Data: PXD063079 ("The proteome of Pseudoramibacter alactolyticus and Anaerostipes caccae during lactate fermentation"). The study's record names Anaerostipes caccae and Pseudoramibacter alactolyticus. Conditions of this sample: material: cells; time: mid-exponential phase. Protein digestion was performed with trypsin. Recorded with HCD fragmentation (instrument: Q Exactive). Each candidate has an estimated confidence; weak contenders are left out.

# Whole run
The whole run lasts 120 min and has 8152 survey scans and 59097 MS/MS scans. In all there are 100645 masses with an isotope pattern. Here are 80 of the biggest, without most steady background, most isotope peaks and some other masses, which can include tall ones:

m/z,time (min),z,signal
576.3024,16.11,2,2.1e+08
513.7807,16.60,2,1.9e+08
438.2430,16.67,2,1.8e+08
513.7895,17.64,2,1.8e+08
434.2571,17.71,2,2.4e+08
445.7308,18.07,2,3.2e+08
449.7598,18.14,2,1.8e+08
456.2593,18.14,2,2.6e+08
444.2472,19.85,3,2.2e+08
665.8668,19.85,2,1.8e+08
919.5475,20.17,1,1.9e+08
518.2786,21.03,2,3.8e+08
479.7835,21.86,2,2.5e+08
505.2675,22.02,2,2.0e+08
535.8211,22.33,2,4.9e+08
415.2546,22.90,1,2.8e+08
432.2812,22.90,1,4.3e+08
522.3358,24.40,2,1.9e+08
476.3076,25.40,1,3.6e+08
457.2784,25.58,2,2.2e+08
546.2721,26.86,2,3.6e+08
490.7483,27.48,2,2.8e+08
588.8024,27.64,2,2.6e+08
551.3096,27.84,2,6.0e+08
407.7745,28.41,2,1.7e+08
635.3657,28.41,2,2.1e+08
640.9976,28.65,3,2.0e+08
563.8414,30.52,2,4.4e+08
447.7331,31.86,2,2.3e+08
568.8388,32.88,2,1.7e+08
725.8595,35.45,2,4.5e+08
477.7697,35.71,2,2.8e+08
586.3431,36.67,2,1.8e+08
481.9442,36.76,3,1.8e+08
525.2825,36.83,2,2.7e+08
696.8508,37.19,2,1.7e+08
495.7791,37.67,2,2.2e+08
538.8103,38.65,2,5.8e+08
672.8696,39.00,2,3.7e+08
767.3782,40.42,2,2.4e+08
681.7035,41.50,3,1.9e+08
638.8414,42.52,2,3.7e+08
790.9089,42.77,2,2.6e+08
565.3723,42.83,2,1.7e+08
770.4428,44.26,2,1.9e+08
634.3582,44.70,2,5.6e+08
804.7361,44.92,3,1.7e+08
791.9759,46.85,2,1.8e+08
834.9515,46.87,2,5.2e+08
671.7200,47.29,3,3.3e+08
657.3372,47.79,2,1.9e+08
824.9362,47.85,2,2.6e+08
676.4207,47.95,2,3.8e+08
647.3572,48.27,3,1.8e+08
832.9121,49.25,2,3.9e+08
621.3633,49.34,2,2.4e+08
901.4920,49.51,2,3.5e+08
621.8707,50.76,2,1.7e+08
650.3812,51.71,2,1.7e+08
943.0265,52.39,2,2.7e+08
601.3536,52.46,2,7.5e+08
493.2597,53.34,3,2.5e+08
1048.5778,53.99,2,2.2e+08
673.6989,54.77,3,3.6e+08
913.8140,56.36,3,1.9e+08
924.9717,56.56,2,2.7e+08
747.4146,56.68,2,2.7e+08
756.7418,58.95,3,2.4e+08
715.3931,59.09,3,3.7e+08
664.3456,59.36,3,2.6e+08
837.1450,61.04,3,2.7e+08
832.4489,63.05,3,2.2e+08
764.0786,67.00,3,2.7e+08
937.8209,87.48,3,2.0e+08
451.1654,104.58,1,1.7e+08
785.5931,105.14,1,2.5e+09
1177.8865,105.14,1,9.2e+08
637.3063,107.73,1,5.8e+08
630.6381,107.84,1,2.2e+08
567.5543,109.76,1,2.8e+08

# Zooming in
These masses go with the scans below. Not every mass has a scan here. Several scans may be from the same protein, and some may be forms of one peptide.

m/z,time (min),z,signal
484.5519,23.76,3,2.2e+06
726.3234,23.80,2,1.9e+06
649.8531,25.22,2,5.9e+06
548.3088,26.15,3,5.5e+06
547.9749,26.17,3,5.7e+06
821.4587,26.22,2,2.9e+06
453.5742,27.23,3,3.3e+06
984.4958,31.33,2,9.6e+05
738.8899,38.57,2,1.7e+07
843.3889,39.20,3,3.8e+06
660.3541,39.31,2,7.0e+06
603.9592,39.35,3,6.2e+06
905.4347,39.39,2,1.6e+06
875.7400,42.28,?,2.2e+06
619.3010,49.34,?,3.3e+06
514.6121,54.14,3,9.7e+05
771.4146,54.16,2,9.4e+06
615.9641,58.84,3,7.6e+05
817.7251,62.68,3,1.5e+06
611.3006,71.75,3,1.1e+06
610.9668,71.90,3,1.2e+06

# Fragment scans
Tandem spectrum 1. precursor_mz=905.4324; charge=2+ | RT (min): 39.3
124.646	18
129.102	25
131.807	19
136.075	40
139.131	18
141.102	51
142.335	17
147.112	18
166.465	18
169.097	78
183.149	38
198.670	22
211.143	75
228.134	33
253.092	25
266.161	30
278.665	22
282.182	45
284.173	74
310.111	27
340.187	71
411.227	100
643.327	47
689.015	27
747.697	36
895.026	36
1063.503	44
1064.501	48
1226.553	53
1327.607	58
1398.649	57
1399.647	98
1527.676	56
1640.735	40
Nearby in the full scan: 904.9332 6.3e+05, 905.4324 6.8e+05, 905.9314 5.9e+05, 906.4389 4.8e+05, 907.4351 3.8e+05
Fragment annotation: 129.102 y1-18 | 136.075 imm Y | 141.102 a2 | 147.112 y1 | 169.097 b2 | 183.149 int PL-28 | 211.143 int PL | 253.092 int DH | 266.161 y2-18 | 282.182 b3 | 284.173 y2 | 340.187 int PLE | 411.227 b4 | 643.327 y5 | 1063.503 y8 | 1064.501 y8 iso1 | 1226.553 y9 | 1327.607 y10 | 1398.649 y11 | 1399.647 y11 iso1 | 1527.676 y12 | 1640.735 y13
Best match: APLEATYEQYMLDHK via the M+1 peak
Confidence: 99%
Competing matches: none close
Source protein: Phosphoribosylformylglycinamidine synthase (ANACAC_00434, B0MA60, Anaerostipes caccae)

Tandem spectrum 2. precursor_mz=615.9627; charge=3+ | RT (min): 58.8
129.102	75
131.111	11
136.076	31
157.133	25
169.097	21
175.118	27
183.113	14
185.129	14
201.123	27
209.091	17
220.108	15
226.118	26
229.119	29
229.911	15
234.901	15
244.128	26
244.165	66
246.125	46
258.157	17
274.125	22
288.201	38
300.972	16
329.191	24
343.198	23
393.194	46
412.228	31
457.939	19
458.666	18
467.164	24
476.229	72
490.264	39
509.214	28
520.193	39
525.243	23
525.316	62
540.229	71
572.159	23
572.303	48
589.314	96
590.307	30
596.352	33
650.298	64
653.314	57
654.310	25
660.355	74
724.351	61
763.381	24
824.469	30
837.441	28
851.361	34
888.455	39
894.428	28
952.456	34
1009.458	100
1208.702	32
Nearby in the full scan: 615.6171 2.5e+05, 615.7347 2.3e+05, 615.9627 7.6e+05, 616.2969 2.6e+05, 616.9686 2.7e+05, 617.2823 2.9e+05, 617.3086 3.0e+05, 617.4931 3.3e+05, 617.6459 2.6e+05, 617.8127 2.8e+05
Fragment annotation: 175.118 y1 | 226.118 b2-18 | 244.128 b2 | 258.157 y2-64 | 393.194 y3 | 476.229 y4-64 | 490.264 b4 | 520.193 int C(cam)LMD | 540.229 y4 | 589.314 y5-64 | 650.298 b5 | 653.314 y5 | 660.355 y6-64 | 724.351 y6 | 763.381 b6 | 837.441 y7 | 894.428 b7 | 952.456 y8 | 1009.458 b8
Best match: DKFVC(cam)LMDLALM(ox)AM(ox)R
Confidence: 99%
Competing matches: none close
Source protein: Phosphoribosylformylglycinamidine synthase (ANACAC_00434, B0MA60, Anaerostipes caccae)

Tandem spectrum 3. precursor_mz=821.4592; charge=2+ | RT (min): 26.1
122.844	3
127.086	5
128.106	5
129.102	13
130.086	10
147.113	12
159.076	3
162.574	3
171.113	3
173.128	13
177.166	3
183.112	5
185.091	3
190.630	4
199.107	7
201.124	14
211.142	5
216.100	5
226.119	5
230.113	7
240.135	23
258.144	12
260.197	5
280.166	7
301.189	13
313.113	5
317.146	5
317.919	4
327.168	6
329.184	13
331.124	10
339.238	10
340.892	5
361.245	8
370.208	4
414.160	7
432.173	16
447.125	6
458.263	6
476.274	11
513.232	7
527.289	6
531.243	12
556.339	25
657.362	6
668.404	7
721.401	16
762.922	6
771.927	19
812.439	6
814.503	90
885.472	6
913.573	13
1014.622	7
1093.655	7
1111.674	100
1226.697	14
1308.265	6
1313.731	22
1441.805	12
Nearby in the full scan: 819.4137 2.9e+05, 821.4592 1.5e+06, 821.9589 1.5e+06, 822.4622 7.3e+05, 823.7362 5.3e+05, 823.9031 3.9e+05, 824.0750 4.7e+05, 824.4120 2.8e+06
Fragment annotation: 129.102 y1-18 | 130.086 y1-17 | 147.113 y1 | 159.076 int TG | 171.113 int PT-28 | 173.128 a2 | 183.112 b2-18 | 199.107 int PT | 201.124 b2 | 211.142 int PL | 216.100 int GAS | 230.113 int TGA | 240.135 b3-18 | 258.144 b3 | 260.197 y2 | 301.189 a4 | 317.146 int TGAS | 329.184 b4 | 331.124 int GASD | 339.238 int PLK | 361.245 y3 | 458.263 y4-18 | 476.274 y4 | 513.232 b6-18 | 531.243 b6 | 556.339 y10^2 | 657.362 y12^2 | 721.401 y14^2 | 762.922 y15-18^2 | 771.927 y15^2 | 814.503 y7 | 913.573 y8 | 1014.622 y9 | 1093.655 y10-18 | 1111.674 y10 | 1226.697 y11 | 1313.731 y12 | 1441.805 y14
Best match: VTGASDPTVPLKDTLK
Confidence: 99%
Competing matches: none close
Source protein: Phosphoribosylformylglycinamidine synthase (ANACAC_00434, B0MA60, Anaerostipes caccae)

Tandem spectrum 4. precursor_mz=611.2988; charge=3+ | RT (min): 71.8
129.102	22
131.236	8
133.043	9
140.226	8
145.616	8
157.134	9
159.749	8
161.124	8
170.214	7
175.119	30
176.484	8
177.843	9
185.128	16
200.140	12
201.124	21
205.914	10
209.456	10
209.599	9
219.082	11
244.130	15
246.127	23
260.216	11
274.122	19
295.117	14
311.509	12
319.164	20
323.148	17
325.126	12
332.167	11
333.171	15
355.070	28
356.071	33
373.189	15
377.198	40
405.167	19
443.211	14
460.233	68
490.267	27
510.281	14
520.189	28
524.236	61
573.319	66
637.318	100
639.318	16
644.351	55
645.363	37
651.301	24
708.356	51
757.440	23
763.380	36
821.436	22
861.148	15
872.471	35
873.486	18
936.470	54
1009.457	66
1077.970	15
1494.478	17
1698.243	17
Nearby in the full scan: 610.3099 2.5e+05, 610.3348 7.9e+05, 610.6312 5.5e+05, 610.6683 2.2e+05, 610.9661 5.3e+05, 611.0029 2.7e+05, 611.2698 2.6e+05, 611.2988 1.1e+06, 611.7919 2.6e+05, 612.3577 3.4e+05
Fragment annotation: 133.043 imm C(cam) | 175.119 y1 | 244.130 b2 | 319.164 y5^2 | 332.167 int ALM(ox) | 373.189 b3-18 | 377.198 y3 | 405.167 int C(cam)LM | 460.233 y4-64 | 490.267 b4 | 520.189 int C(cam)LMD | 524.236 y4 | 573.319 y5-64 | 637.318 y5 | 708.356 y6 | 757.440 y7-64 | 763.380 b6 | 821.436 y7 | 872.471 y8-64 | 936.470 y8 | 1009.457 b8
Best match: DKFVC(cam)LMDLALM(ox)AMR via the M+2 peak
Confidence: 98%
Competing matches: none close
Source protein: Phosphoribosylformylglycinamidine synthase (ANACAC_00434, B0MA60, Anaerostipes caccae)

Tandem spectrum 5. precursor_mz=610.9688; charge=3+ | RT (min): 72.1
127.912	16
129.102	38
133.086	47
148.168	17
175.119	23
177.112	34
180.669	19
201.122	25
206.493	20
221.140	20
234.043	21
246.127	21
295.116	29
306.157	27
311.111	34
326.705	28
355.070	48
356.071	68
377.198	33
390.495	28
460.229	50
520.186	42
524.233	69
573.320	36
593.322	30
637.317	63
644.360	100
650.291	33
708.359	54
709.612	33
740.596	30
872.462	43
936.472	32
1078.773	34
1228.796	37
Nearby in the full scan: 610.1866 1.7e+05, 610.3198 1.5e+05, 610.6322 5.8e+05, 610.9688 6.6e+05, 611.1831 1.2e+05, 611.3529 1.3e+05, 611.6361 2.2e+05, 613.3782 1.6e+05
Fragment annotation: 175.119 y1 | 306.157 y2 | 377.198 y3 | 460.229 y8-17^2 | 520.186 int C(cam)LMD | 524.233 y4 | 573.320 y5-64 | 637.317 y5 | 644.360 y6-64 | 650.291 b5 | 708.359 y6 | 872.462 y8-64 | 936.472 y8
Best match: DKFVC(cam)LMDLALM(ox)AMR via the M+1 peak
Confidence: 95%
Competing matches: none close
Source protein: Phosphoribosylformylglycinamidine synthase (ANACAC_00434, B0MA60, Anaerostipes caccae)

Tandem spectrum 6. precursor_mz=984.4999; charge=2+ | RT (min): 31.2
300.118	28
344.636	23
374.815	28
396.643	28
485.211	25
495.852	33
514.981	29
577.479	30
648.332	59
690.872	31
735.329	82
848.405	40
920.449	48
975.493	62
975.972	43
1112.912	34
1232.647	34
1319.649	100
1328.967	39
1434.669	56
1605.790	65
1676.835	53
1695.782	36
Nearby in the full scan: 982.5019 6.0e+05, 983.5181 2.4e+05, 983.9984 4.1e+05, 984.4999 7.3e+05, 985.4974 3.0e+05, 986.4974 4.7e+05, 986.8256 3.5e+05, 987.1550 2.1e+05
Fragment annotation: 648.332 b6 | 735.329 y6 | 848.405 y7 | 1232.647 b12 | 1319.649 y12 | 1434.669 y13
Best match: KYAGLDGTELAISESQER via the M+1 peak
Confidence: 60%
Competing matches: none close
Source protein: Phosphoribosylformylglycinamidine synthase (ANACAC_00434, B0MA60, Anaerostipes caccae), if the peptide is right

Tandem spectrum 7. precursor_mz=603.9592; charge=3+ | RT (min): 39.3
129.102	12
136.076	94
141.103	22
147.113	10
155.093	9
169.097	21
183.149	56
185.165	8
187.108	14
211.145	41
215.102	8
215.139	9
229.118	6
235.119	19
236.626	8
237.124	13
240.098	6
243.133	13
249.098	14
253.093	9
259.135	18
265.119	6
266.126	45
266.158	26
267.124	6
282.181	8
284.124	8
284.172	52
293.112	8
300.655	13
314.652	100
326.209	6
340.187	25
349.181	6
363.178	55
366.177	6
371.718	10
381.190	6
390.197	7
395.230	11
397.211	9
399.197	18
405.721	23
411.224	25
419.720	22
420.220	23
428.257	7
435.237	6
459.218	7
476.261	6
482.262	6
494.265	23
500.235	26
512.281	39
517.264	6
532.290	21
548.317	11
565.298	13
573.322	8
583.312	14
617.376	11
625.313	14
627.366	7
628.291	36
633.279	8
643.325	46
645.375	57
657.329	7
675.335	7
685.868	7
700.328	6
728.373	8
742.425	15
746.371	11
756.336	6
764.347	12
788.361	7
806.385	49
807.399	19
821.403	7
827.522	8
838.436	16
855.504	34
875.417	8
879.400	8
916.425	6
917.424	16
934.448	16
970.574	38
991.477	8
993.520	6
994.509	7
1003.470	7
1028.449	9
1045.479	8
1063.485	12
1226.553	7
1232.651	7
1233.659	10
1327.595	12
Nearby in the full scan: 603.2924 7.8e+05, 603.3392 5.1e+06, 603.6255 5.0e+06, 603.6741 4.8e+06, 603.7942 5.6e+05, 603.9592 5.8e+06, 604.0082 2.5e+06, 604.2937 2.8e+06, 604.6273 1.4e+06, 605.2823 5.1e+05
Fragment annotation: 129.102 y1-18 | 136.076 imm Y | 141.103 a2 | 147.113 y1 | 169.097 b2 | 282.181 b3 | 284.172 y2 | 340.187 int PLE | 366.177 int LDH | 381.190 y3-18 | 399.197 y3 | 411.224 b4 | 459.218 y7-17^2 | 482.262 b5 | 494.265 y4-18 | 512.281 y4 | 565.298 b6-18 | 583.312 b6 | 625.313 y5-18 | 643.325 y5 | 675.335 int PLEATY | 728.373 b7-18 | 746.371 b7 | 764.347 y12^2 | 806.385 y6 | 875.417 b8 | 916.425 y7-18 | 917.424 y7-17 | 934.448 y7 | 1003.470 b9 | 1045.479 y8-18 | 1063.485 y8 | 1226.553 y9 | 1327.595 y10
Best match: APLEATYEQYMLDHK via the M+1 peak
Confidence: 99%
Competing matches: none close
Source protein: Phosphoribosylformylglycinamidine synthase (ANACAC_00434, B0MA60, Anaerostipes caccae)

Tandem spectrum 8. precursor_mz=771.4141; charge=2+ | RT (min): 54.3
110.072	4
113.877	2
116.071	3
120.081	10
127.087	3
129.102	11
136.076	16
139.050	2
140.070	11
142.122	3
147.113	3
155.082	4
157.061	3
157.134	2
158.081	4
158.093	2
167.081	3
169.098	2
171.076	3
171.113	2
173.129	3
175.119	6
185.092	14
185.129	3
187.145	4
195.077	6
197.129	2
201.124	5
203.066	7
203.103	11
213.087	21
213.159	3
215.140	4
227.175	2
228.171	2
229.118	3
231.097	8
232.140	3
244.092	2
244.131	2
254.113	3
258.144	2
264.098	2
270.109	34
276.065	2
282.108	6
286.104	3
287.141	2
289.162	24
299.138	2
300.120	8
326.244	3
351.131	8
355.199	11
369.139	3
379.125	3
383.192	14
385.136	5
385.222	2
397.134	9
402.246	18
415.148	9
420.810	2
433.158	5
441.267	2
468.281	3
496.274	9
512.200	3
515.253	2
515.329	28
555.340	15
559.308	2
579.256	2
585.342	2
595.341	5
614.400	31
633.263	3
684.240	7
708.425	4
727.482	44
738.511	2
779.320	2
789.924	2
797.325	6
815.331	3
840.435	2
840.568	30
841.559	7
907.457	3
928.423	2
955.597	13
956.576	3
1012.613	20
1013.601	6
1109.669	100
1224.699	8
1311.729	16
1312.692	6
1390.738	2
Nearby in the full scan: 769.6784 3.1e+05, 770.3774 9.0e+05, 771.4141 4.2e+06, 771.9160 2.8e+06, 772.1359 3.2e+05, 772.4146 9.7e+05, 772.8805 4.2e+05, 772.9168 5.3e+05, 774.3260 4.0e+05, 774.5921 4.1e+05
Fragment annotation: 127.087 int PG-28 | 155.082 int PG | 158.093 y1-17 | 171.113 int LG | 175.119 y1 | 201.124 int DI-28 | 203.066 int SD | 203.103 a2 | 213.087 b2-18 | 213.159 int IV | 227.175 int II | 229.118 int DI | 231.097 b2 | 232.140 y2 | 270.109 int DPG | 289.162 y3 | 300.120 b3-18 | 326.244 int IIV | 383.192 int PGDI | 385.136 int DPGD | 385.222 y4-17 | 402.246 y4 | 415.148 b4-18 | 433.158 b4 | 496.274 int PGDII | 512.200 b5-18 | 515.329 y5 | 555.340 y11^2 | 614.400 y6 | 684.240 b7-18 | 727.482 y7 | 797.325 b8-18 | 815.331 b8 | 840.568 y8 | 928.423 b9 | 955.597 y9 | 1012.613 y10 | 1109.669 y11 | 1224.699 y12 | 1311.729 y13
Best match: ETSDPGDIIVLLGGR
Confidence: 99%
Competing matches: none close
Source protein: Phosphoribosylformylglycinamidine synthase (ANACAC_00434, B0MA60, Anaerostipes caccae)

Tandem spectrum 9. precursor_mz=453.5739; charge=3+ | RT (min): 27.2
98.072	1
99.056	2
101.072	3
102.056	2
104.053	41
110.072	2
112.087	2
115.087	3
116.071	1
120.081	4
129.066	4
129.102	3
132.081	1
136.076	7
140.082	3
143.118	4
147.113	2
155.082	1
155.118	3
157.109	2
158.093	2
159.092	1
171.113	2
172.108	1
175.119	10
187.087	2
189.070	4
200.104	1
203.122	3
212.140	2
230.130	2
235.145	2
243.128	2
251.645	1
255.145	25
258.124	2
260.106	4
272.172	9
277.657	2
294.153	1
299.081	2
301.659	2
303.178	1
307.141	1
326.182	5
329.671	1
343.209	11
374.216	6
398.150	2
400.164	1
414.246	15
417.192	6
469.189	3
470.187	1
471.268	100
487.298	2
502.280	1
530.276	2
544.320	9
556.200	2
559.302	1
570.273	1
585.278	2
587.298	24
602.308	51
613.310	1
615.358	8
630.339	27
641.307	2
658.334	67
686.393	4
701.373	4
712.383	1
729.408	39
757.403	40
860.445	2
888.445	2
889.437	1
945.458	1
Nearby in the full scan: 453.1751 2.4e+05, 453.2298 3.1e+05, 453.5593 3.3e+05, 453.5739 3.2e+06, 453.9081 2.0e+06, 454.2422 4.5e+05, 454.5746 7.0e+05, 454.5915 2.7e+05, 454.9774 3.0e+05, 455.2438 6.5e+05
Fragment annotation: 101.072 int GA-28 | 102.056 imm E | 104.053 imm M | 112.087 imm R-17 | 129.066 int GA | 143.118 int IG-28 | 157.109 y1-18 | 158.093 y1-17 | 171.113 int IG | 172.108 y3^2 | 175.119 y1 | 189.070 int MG | 200.104 int GAA | 255.145 y2-17 | 260.106 int MGA | 272.172 y2 | 294.153 b5^2 | 301.659 y6^2 | 326.182 y3-17 | 329.671 b6^2 | 343.209 y3 | 400.164 b3-17 | 414.246 y4 | 417.192 b3 | 471.268 y5 | 502.280 a4 | 530.276 b4 | 559.302 a5 | 570.273 b5-17 | 585.278 y6-17 | 587.298 b5 | 602.308 y6 | 630.339 a6 | 641.307 b6-17 | 658.334 b6 | 701.373 y7 | 729.408 a7 | 757.403 b7 | 860.445 a8 | 888.445 b8 | 945.458 b9
Best match: RMEIGAVMGAAPR
Confidence: 99%
Competing matches: none close
Source protein: Phosphoribosylformylglycinamidine synthase (ANACAC_00434, B0MA60, Anaerostipes caccae)

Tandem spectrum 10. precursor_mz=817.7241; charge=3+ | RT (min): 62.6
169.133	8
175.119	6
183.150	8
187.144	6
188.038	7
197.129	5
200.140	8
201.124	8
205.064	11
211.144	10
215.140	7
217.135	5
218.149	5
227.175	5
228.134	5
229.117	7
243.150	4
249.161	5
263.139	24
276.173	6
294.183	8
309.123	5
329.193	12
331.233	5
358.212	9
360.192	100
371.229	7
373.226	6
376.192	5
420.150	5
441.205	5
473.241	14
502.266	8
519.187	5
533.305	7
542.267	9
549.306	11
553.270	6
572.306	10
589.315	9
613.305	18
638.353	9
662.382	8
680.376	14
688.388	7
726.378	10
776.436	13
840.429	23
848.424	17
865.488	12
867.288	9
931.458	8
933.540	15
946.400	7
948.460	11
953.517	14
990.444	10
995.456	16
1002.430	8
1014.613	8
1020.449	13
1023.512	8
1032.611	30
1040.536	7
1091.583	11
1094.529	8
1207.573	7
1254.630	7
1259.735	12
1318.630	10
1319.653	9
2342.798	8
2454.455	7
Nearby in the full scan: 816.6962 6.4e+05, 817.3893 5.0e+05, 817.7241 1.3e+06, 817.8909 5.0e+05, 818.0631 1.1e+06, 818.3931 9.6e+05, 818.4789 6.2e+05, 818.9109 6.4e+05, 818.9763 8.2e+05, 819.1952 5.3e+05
Fragment annotation: 205.064 b2 | 276.173 y2-18 | 294.183 y2 | 519.187 b5 | 542.267 y4 | 549.306 y5-64 | 613.305 y5 | 726.378 y6 | 776.436 y7-64 | 840.429 y7 | 953.517 y8 | 1002.430 b9-18 | 1020.449 b9 | 1023.512 y9-17 | 1040.536 y9 | 1254.630 y11-64 | 1318.630 y11
Best match: GM(ox)GEQPFKELYDSLNLAM(ox)TFK
Confidence: 99%
Competing matches: none close
Source protein: Phosphoribosylformylglycinamidine synthase (ANACAC_00434, B0MA60, Anaerostipes caccae)

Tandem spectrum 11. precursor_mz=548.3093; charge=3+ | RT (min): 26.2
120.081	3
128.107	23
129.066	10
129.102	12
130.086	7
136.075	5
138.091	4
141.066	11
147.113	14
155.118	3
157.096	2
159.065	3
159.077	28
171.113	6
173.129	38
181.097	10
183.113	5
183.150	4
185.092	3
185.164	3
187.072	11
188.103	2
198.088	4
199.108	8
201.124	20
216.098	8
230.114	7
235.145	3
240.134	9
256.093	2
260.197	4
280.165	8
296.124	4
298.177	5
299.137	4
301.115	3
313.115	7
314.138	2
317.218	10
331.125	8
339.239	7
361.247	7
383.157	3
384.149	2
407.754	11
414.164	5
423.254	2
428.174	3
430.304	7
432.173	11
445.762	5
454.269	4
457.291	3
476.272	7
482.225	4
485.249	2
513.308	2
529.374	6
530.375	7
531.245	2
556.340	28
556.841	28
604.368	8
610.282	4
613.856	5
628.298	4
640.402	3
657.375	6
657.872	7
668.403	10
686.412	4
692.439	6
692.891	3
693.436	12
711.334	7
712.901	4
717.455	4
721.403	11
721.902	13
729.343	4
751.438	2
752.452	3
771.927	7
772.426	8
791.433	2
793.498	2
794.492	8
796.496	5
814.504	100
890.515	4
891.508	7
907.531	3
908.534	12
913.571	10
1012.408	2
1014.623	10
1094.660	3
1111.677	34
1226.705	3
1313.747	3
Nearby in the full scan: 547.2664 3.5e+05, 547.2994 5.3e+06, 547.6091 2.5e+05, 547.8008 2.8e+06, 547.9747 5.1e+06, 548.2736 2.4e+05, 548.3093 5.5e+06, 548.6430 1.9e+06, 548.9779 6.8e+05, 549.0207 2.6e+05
Fragment annotation: 129.066 int GA | 129.102 y1-18 | 130.086 y1-17 | 141.066 int TG-18 | 147.113 y1 | 159.077 int TG | 171.113 int PT-28 | 173.129 a2 | 181.097 int PT-18 | 183.113 b2-18 | 198.088 int GAS-18 | 199.108 int PT | 201.124 b2 | 216.098 int GAS | 230.114 int TGA | 240.134 b3-18 | 260.197 y2 | 280.165 int PTV-18 | 296.124 int DPT-18 | 298.177 int PTV | 314.138 int DPT | 331.125 int GASD | 339.239 int PLK | 361.247 y3 | 407.754 y7^2 | 454.269 int PLKD | 457.291 y8^2 | 476.272 y4 | 531.245 b6 | 556.340 y10^2 | 556.841 y10^2 iso1 | 604.368 y5 | 610.282 b7-18 | 613.856 y11^2 | 628.298 b7 | 657.375 y12^2 | 657.872 y12^2 iso1 | 668.403 int PLKDTL | 692.891 y13^2 | 711.334 b8-18 | 717.455 y6 | 721.403 y14^2 | 721.902 y14^2 iso1 | 729.343 b8 | 771.927 y15^2 | 772.426 y15^2 iso1 | 796.496 y7-18 | 814.504 y7 | 913.571 y8 | 1014.623 y9 | 1094.660 y10-17 | 1111.677 y10 | 1226.705 y11 | 1313.747 y12
Best match: VTGASDPTVPLKDTLK via the M+1 peak
Confidence: 99%
Competing matches: none close
Source protein: Phosphoribosylformylglycinamidine synthase (ANACAC_00434, B0MA60, Anaerostipes caccae)

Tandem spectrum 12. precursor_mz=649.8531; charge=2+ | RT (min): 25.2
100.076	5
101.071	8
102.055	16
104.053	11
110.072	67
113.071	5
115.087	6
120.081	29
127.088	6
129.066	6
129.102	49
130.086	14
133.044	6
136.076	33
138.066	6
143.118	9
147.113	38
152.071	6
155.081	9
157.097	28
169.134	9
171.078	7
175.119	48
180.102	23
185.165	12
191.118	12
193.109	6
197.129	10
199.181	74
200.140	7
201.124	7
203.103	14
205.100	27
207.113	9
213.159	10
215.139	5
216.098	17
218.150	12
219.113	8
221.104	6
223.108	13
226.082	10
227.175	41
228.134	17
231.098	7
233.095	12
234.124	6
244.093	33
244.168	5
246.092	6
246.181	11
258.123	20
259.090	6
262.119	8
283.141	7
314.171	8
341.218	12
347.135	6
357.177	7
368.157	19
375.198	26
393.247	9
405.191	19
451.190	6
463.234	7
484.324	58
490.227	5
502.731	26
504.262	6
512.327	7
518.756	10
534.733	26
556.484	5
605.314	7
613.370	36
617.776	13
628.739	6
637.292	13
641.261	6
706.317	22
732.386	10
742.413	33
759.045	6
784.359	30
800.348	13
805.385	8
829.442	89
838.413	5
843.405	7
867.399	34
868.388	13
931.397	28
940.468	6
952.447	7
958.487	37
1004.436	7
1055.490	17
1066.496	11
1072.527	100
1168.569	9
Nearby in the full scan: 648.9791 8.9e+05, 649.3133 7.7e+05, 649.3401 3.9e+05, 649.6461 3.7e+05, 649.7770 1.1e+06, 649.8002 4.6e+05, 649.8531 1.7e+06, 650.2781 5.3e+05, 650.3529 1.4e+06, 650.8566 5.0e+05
Fragment annotation: 102.055 imm E | 175.119 y1 | 199.181 a2 | 227.175 b2 | 341.218 b3 | 357.177 int LNE | 484.324 y4 | 613.370 y5 | 742.413 y6 | 829.442 y7 | 940.468 y8-18 | 958.487 y8 | 1055.490 y9-17 | 1072.527 y9
Best match: LLNESEEPVIR
Confidence: 99%
Competing matches: none close
Source protein: Phosphoribosylformylglycinamidine synthase (ANACAC_00434, B0MA60, Anaerostipes caccae)
Likely interfering peptide: TEHM(ox)FFDAER [z=2] - 231.098 b2 | 368.157 b3 | 375.198 y3 | 490.227 y4 | 637.292 y5 | 784.359 y6 | 931.397 y7

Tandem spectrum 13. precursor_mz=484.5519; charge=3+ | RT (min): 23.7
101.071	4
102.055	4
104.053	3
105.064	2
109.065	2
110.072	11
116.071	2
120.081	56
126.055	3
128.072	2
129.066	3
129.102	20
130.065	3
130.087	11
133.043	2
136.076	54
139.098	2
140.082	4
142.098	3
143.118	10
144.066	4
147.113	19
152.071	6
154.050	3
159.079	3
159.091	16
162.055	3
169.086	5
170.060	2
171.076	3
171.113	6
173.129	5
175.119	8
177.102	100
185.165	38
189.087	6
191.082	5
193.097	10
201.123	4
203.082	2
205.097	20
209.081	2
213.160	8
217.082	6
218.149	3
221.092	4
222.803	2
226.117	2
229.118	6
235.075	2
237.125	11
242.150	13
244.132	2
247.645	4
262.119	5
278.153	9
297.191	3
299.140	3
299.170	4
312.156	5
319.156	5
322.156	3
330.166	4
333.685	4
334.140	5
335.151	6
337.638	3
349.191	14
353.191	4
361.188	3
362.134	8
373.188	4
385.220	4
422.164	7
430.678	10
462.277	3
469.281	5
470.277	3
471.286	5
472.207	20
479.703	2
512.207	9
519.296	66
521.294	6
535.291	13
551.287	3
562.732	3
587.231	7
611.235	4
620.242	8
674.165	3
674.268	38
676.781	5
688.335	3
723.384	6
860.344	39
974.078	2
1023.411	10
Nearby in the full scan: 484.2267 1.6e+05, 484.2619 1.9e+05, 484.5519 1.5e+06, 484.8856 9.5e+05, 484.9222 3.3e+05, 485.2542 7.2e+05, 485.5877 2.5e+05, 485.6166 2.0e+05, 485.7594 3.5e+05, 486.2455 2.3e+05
Fragment annotation: 110.072 imm H | 133.043 imm C(cam) | 136.076 imm Y | 159.091 imm W | 175.119 y1 | 185.165 a2 | 213.160 b2 | 312.156 int LDT-18 | 330.166 int LDT | 335.151 y2 | 337.638 y5^2 | 422.164 y6-17^2 | 430.678 y6^2 | 472.207 y3 | 512.207 y7^2 | 562.732 y8^2 | 587.231 y4 | 611.235 y9-18^2 | 620.242 y9^2 | 674.268 y5 | 676.781 y10^2 | 860.344 y6 | 1023.411 y7
Best match: VLDTYWSDHC(cam)R
Confidence: 90%
Competing matches: VIDTYWSDHC(cam)R (confidence 10%)
Leucine and isoleucine cannot be told apart here.
Source protein: Phosphoribosylformylglycinamidine synthase (ANACAC_00434, B0MA60, Anaerostipes caccae)

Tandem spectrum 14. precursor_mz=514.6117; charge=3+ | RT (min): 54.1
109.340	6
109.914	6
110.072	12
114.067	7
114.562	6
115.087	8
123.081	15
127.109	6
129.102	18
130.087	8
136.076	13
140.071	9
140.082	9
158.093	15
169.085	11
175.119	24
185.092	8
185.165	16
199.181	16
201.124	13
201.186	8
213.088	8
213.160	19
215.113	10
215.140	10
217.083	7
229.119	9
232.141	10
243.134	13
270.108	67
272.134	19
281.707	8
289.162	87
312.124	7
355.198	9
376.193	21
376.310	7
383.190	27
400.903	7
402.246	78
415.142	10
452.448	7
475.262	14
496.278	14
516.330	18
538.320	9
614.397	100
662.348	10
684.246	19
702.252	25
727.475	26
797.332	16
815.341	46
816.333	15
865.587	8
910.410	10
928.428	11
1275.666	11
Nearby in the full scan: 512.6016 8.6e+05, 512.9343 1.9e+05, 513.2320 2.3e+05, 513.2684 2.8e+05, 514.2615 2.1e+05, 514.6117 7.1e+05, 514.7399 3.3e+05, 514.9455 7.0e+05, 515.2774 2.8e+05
The same neutral mass as scan 8, in a different charge state and at about the same time. Recurring here: scan 8's b8, b9, y1, y2, y3, y4, y6 and y7.
Fragment annotation: 158.093 y1-17 | 175.119 y1 | 185.165 int IV-28 | 201.124 int DI-28 | 213.088 b2-18 | 213.160 int IV | 215.113 y2-17 | 229.119 int DI | 232.141 y2 | 270.108 int DPG | 272.134 y3-17 | 289.162 y3 | 383.190 int PGDI | 402.246 y4 | 415.142 b4-18 | 496.278 int PGDII | 614.397 y6 | 684.246 b7-18 | 702.252 b7 | 727.475 y7 | 797.332 b8-18 | 815.341 b8 | 910.410 b9-18 | 928.428 b9
Best match: ETSDPGDIIVLLGGR
Confidence: 99%
Competing matches: none close
Source protein: Phosphoribosylformylglycinamidine synthase (ANACAC_00434, B0MA60, Anaerostipes caccae)

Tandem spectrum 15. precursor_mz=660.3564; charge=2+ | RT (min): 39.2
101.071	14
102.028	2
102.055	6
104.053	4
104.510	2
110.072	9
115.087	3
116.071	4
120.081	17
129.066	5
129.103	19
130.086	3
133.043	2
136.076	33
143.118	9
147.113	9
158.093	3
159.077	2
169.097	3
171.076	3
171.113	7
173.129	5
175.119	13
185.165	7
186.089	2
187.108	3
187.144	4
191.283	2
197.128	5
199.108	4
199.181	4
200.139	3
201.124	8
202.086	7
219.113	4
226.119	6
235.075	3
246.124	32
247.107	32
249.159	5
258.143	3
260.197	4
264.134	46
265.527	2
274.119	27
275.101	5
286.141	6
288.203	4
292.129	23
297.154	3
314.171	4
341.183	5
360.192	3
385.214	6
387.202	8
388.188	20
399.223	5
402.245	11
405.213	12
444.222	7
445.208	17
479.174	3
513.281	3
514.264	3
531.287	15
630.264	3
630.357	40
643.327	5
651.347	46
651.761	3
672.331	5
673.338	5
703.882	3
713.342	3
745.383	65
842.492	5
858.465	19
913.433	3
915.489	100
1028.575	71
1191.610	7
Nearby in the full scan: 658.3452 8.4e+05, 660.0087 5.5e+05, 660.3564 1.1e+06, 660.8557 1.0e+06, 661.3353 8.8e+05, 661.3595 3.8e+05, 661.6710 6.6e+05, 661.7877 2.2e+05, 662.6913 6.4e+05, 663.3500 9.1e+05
Fragment annotation: 101.071 a1 | 102.055 imm E | 136.076 imm Y | 143.118 int LG-28 | 158.093 y1-17 | 171.113 int LG | 175.119 y1 | 264.134 a2 | 274.119 b2-18 | 275.101 b2-17 | 286.141 int GLD | 288.203 y2 | 292.129 b2 | 387.202 b3-18 | 388.188 b3-17 | 399.223 int LGLD | 402.245 y3 | 405.213 b3 | 444.222 b4-18 | 445.208 b4-17 | 513.281 y4-18 | 514.264 y4-17 | 531.287 y4 | 630.357 y5 | 651.347 precursor-18^2 | 672.331 b6-18 | 745.383 y6 | 858.465 y7 | 915.489 y8 | 1028.575 y9
Best match: QYLGLDVENIR
Confidence: 99%
Competing matches: none close
Source protein: Phosphoribosylformylglycinamidine synthase (ANACAC_00434, B0MA60, Anaerostipes caccae)

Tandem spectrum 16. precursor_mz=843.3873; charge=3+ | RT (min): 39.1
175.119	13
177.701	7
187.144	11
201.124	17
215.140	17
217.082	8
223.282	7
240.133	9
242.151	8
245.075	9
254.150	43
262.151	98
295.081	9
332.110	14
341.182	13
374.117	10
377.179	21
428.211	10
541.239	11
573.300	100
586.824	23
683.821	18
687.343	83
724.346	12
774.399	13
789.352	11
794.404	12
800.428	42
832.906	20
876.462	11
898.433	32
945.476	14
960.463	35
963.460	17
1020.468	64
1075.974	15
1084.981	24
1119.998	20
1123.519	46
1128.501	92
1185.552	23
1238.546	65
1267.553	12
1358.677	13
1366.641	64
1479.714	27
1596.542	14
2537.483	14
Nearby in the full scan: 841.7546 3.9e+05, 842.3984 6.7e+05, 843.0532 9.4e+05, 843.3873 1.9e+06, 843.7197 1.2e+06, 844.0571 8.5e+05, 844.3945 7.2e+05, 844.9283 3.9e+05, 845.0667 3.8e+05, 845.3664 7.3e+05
Fragment annotation: 175.119 y1 | 187.144 int TL-28 | 201.124 int LS | 215.140 int TL | 217.082 int SE | 242.151 int QI | 245.075 int ED | 254.150 b3-18 | 262.151 y2 | 332.110 int SED | 341.182 b4-18 | 374.117 int EDE | 377.179 y3 | 573.300 y5 | 683.821 y11^2 | 687.343 y6 | 800.428 y7 | 832.906 y14^2 | 898.433 y15^2 | 960.463 y8 | 1020.468 y17^2 | 1084.981 y18^2 | 1119.998 y19-17^2 | 1123.519 y9 | 1128.501 y19^2 | 1238.546 y10 | 1366.641 y11 | 1479.714 y12
Best match: GTLSEDEMGQIKDYC(cam)INPVDSR via the M+1 peak
Confidence: 99%
Competing matches: none close
Source protein: Phosphoribosylformylglycinamidine synthase (ANACAC_00434, B0MA60, Anaerostipes caccae)

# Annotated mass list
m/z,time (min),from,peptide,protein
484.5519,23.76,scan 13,VLDTYWSDHC(cam)R,Phosphoribosylformylglycinamidine synthase (B0MA60)
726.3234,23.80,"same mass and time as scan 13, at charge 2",VLDTYWSDHC(cam)R,Phosphoribosylformylglycinamidine synthase (B0MA60)
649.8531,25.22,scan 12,LLNESEEPVIR,Phosphoribosylformylglycinamidine synthase (B0MA60)
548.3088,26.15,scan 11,VTGASDPTVPLKDTLK via the M+1 peak,Phosphoribosylformylglycinamidine synthase (B0MA60)
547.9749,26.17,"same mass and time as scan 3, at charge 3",VTGASDPTVPLKDTLK,Phosphoribosylformylglycinamidine synthase (B0MA60)
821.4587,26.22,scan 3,VTGASDPTVPLKDTLK,Phosphoribosylformylglycinamidine synthase (B0MA60)
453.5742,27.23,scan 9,RMEIGAVMGAAPR,Phosphoribosylformylglycinamidine synthase (B0MA60)
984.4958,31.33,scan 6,KYAGLDGTELAISESQER via the M+1 peak (uncertain),"Phosphoribosylformylglycinamidine synthase (B0MA60), if the peptide is right"
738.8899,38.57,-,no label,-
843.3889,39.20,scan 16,GTLSEDEMGQIKDYC(cam)INPVDSR via the M+1 peak,Phosphoribosylformylglycinamidine synthase (B0MA60)
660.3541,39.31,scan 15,QYLGLDVENIR,Phosphoribosylformylglycinamidine synthase (B0MA60)
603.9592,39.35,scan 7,APLEATYEQYMLDHK via the M+1 peak,Phosphoribosylformylglycinamidine synthase (B0MA60)
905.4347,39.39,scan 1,APLEATYEQYMLDHK via the M+1 peak,Phosphoribosylformylglycinamidine synthase (B0MA60)
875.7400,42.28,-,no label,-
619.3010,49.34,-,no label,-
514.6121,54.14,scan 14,ETSDPGDIIVLLGGR,Phosphoribosylformylglycinamidine synthase (B0MA60)
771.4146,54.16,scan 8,ETSDPGDIIVLLGGR,Phosphoribosylformylglycinamidine synthase (B0MA60)
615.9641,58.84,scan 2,DKFVC(cam)LMDLALM(ox)AM(ox)R,Phosphoribosylformylglycinamidine synthase (B0MA60)
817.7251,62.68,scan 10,GM(ox)GEQPFKELYDSLNLAM(ox)TFK,Phosphoribosylformylglycinamidine synthase (B0MA60)
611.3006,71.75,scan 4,DKFVC(cam)LMDLALM(ox)AMR via the M+2 peak,Phosphoribosylformylglycinamidine synthase (B0MA60)
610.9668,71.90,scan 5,DKFVC(cam)LMDLALM(ox)AMR via the M+1 peak,Phosphoribosylformylglycinamidine synthase (B0MA60)

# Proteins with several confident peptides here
- Scans 1, 2, 3, 4, 5, 7, 8, 9, 10, 11, 12, 13, 14, 15 and 16: 10 peptides of Phosphoribosylformylglycinamidine synthase (ANACAC_00434, B0MA60, Anaerostipes caccae). These scans cover residues 28-38, 105-115, 124-145, 173-193, 217-227, 247-261, 269-283, 363-378, 420-432 and 438-452 of its 1249 residues. Scan 6 may belong here too.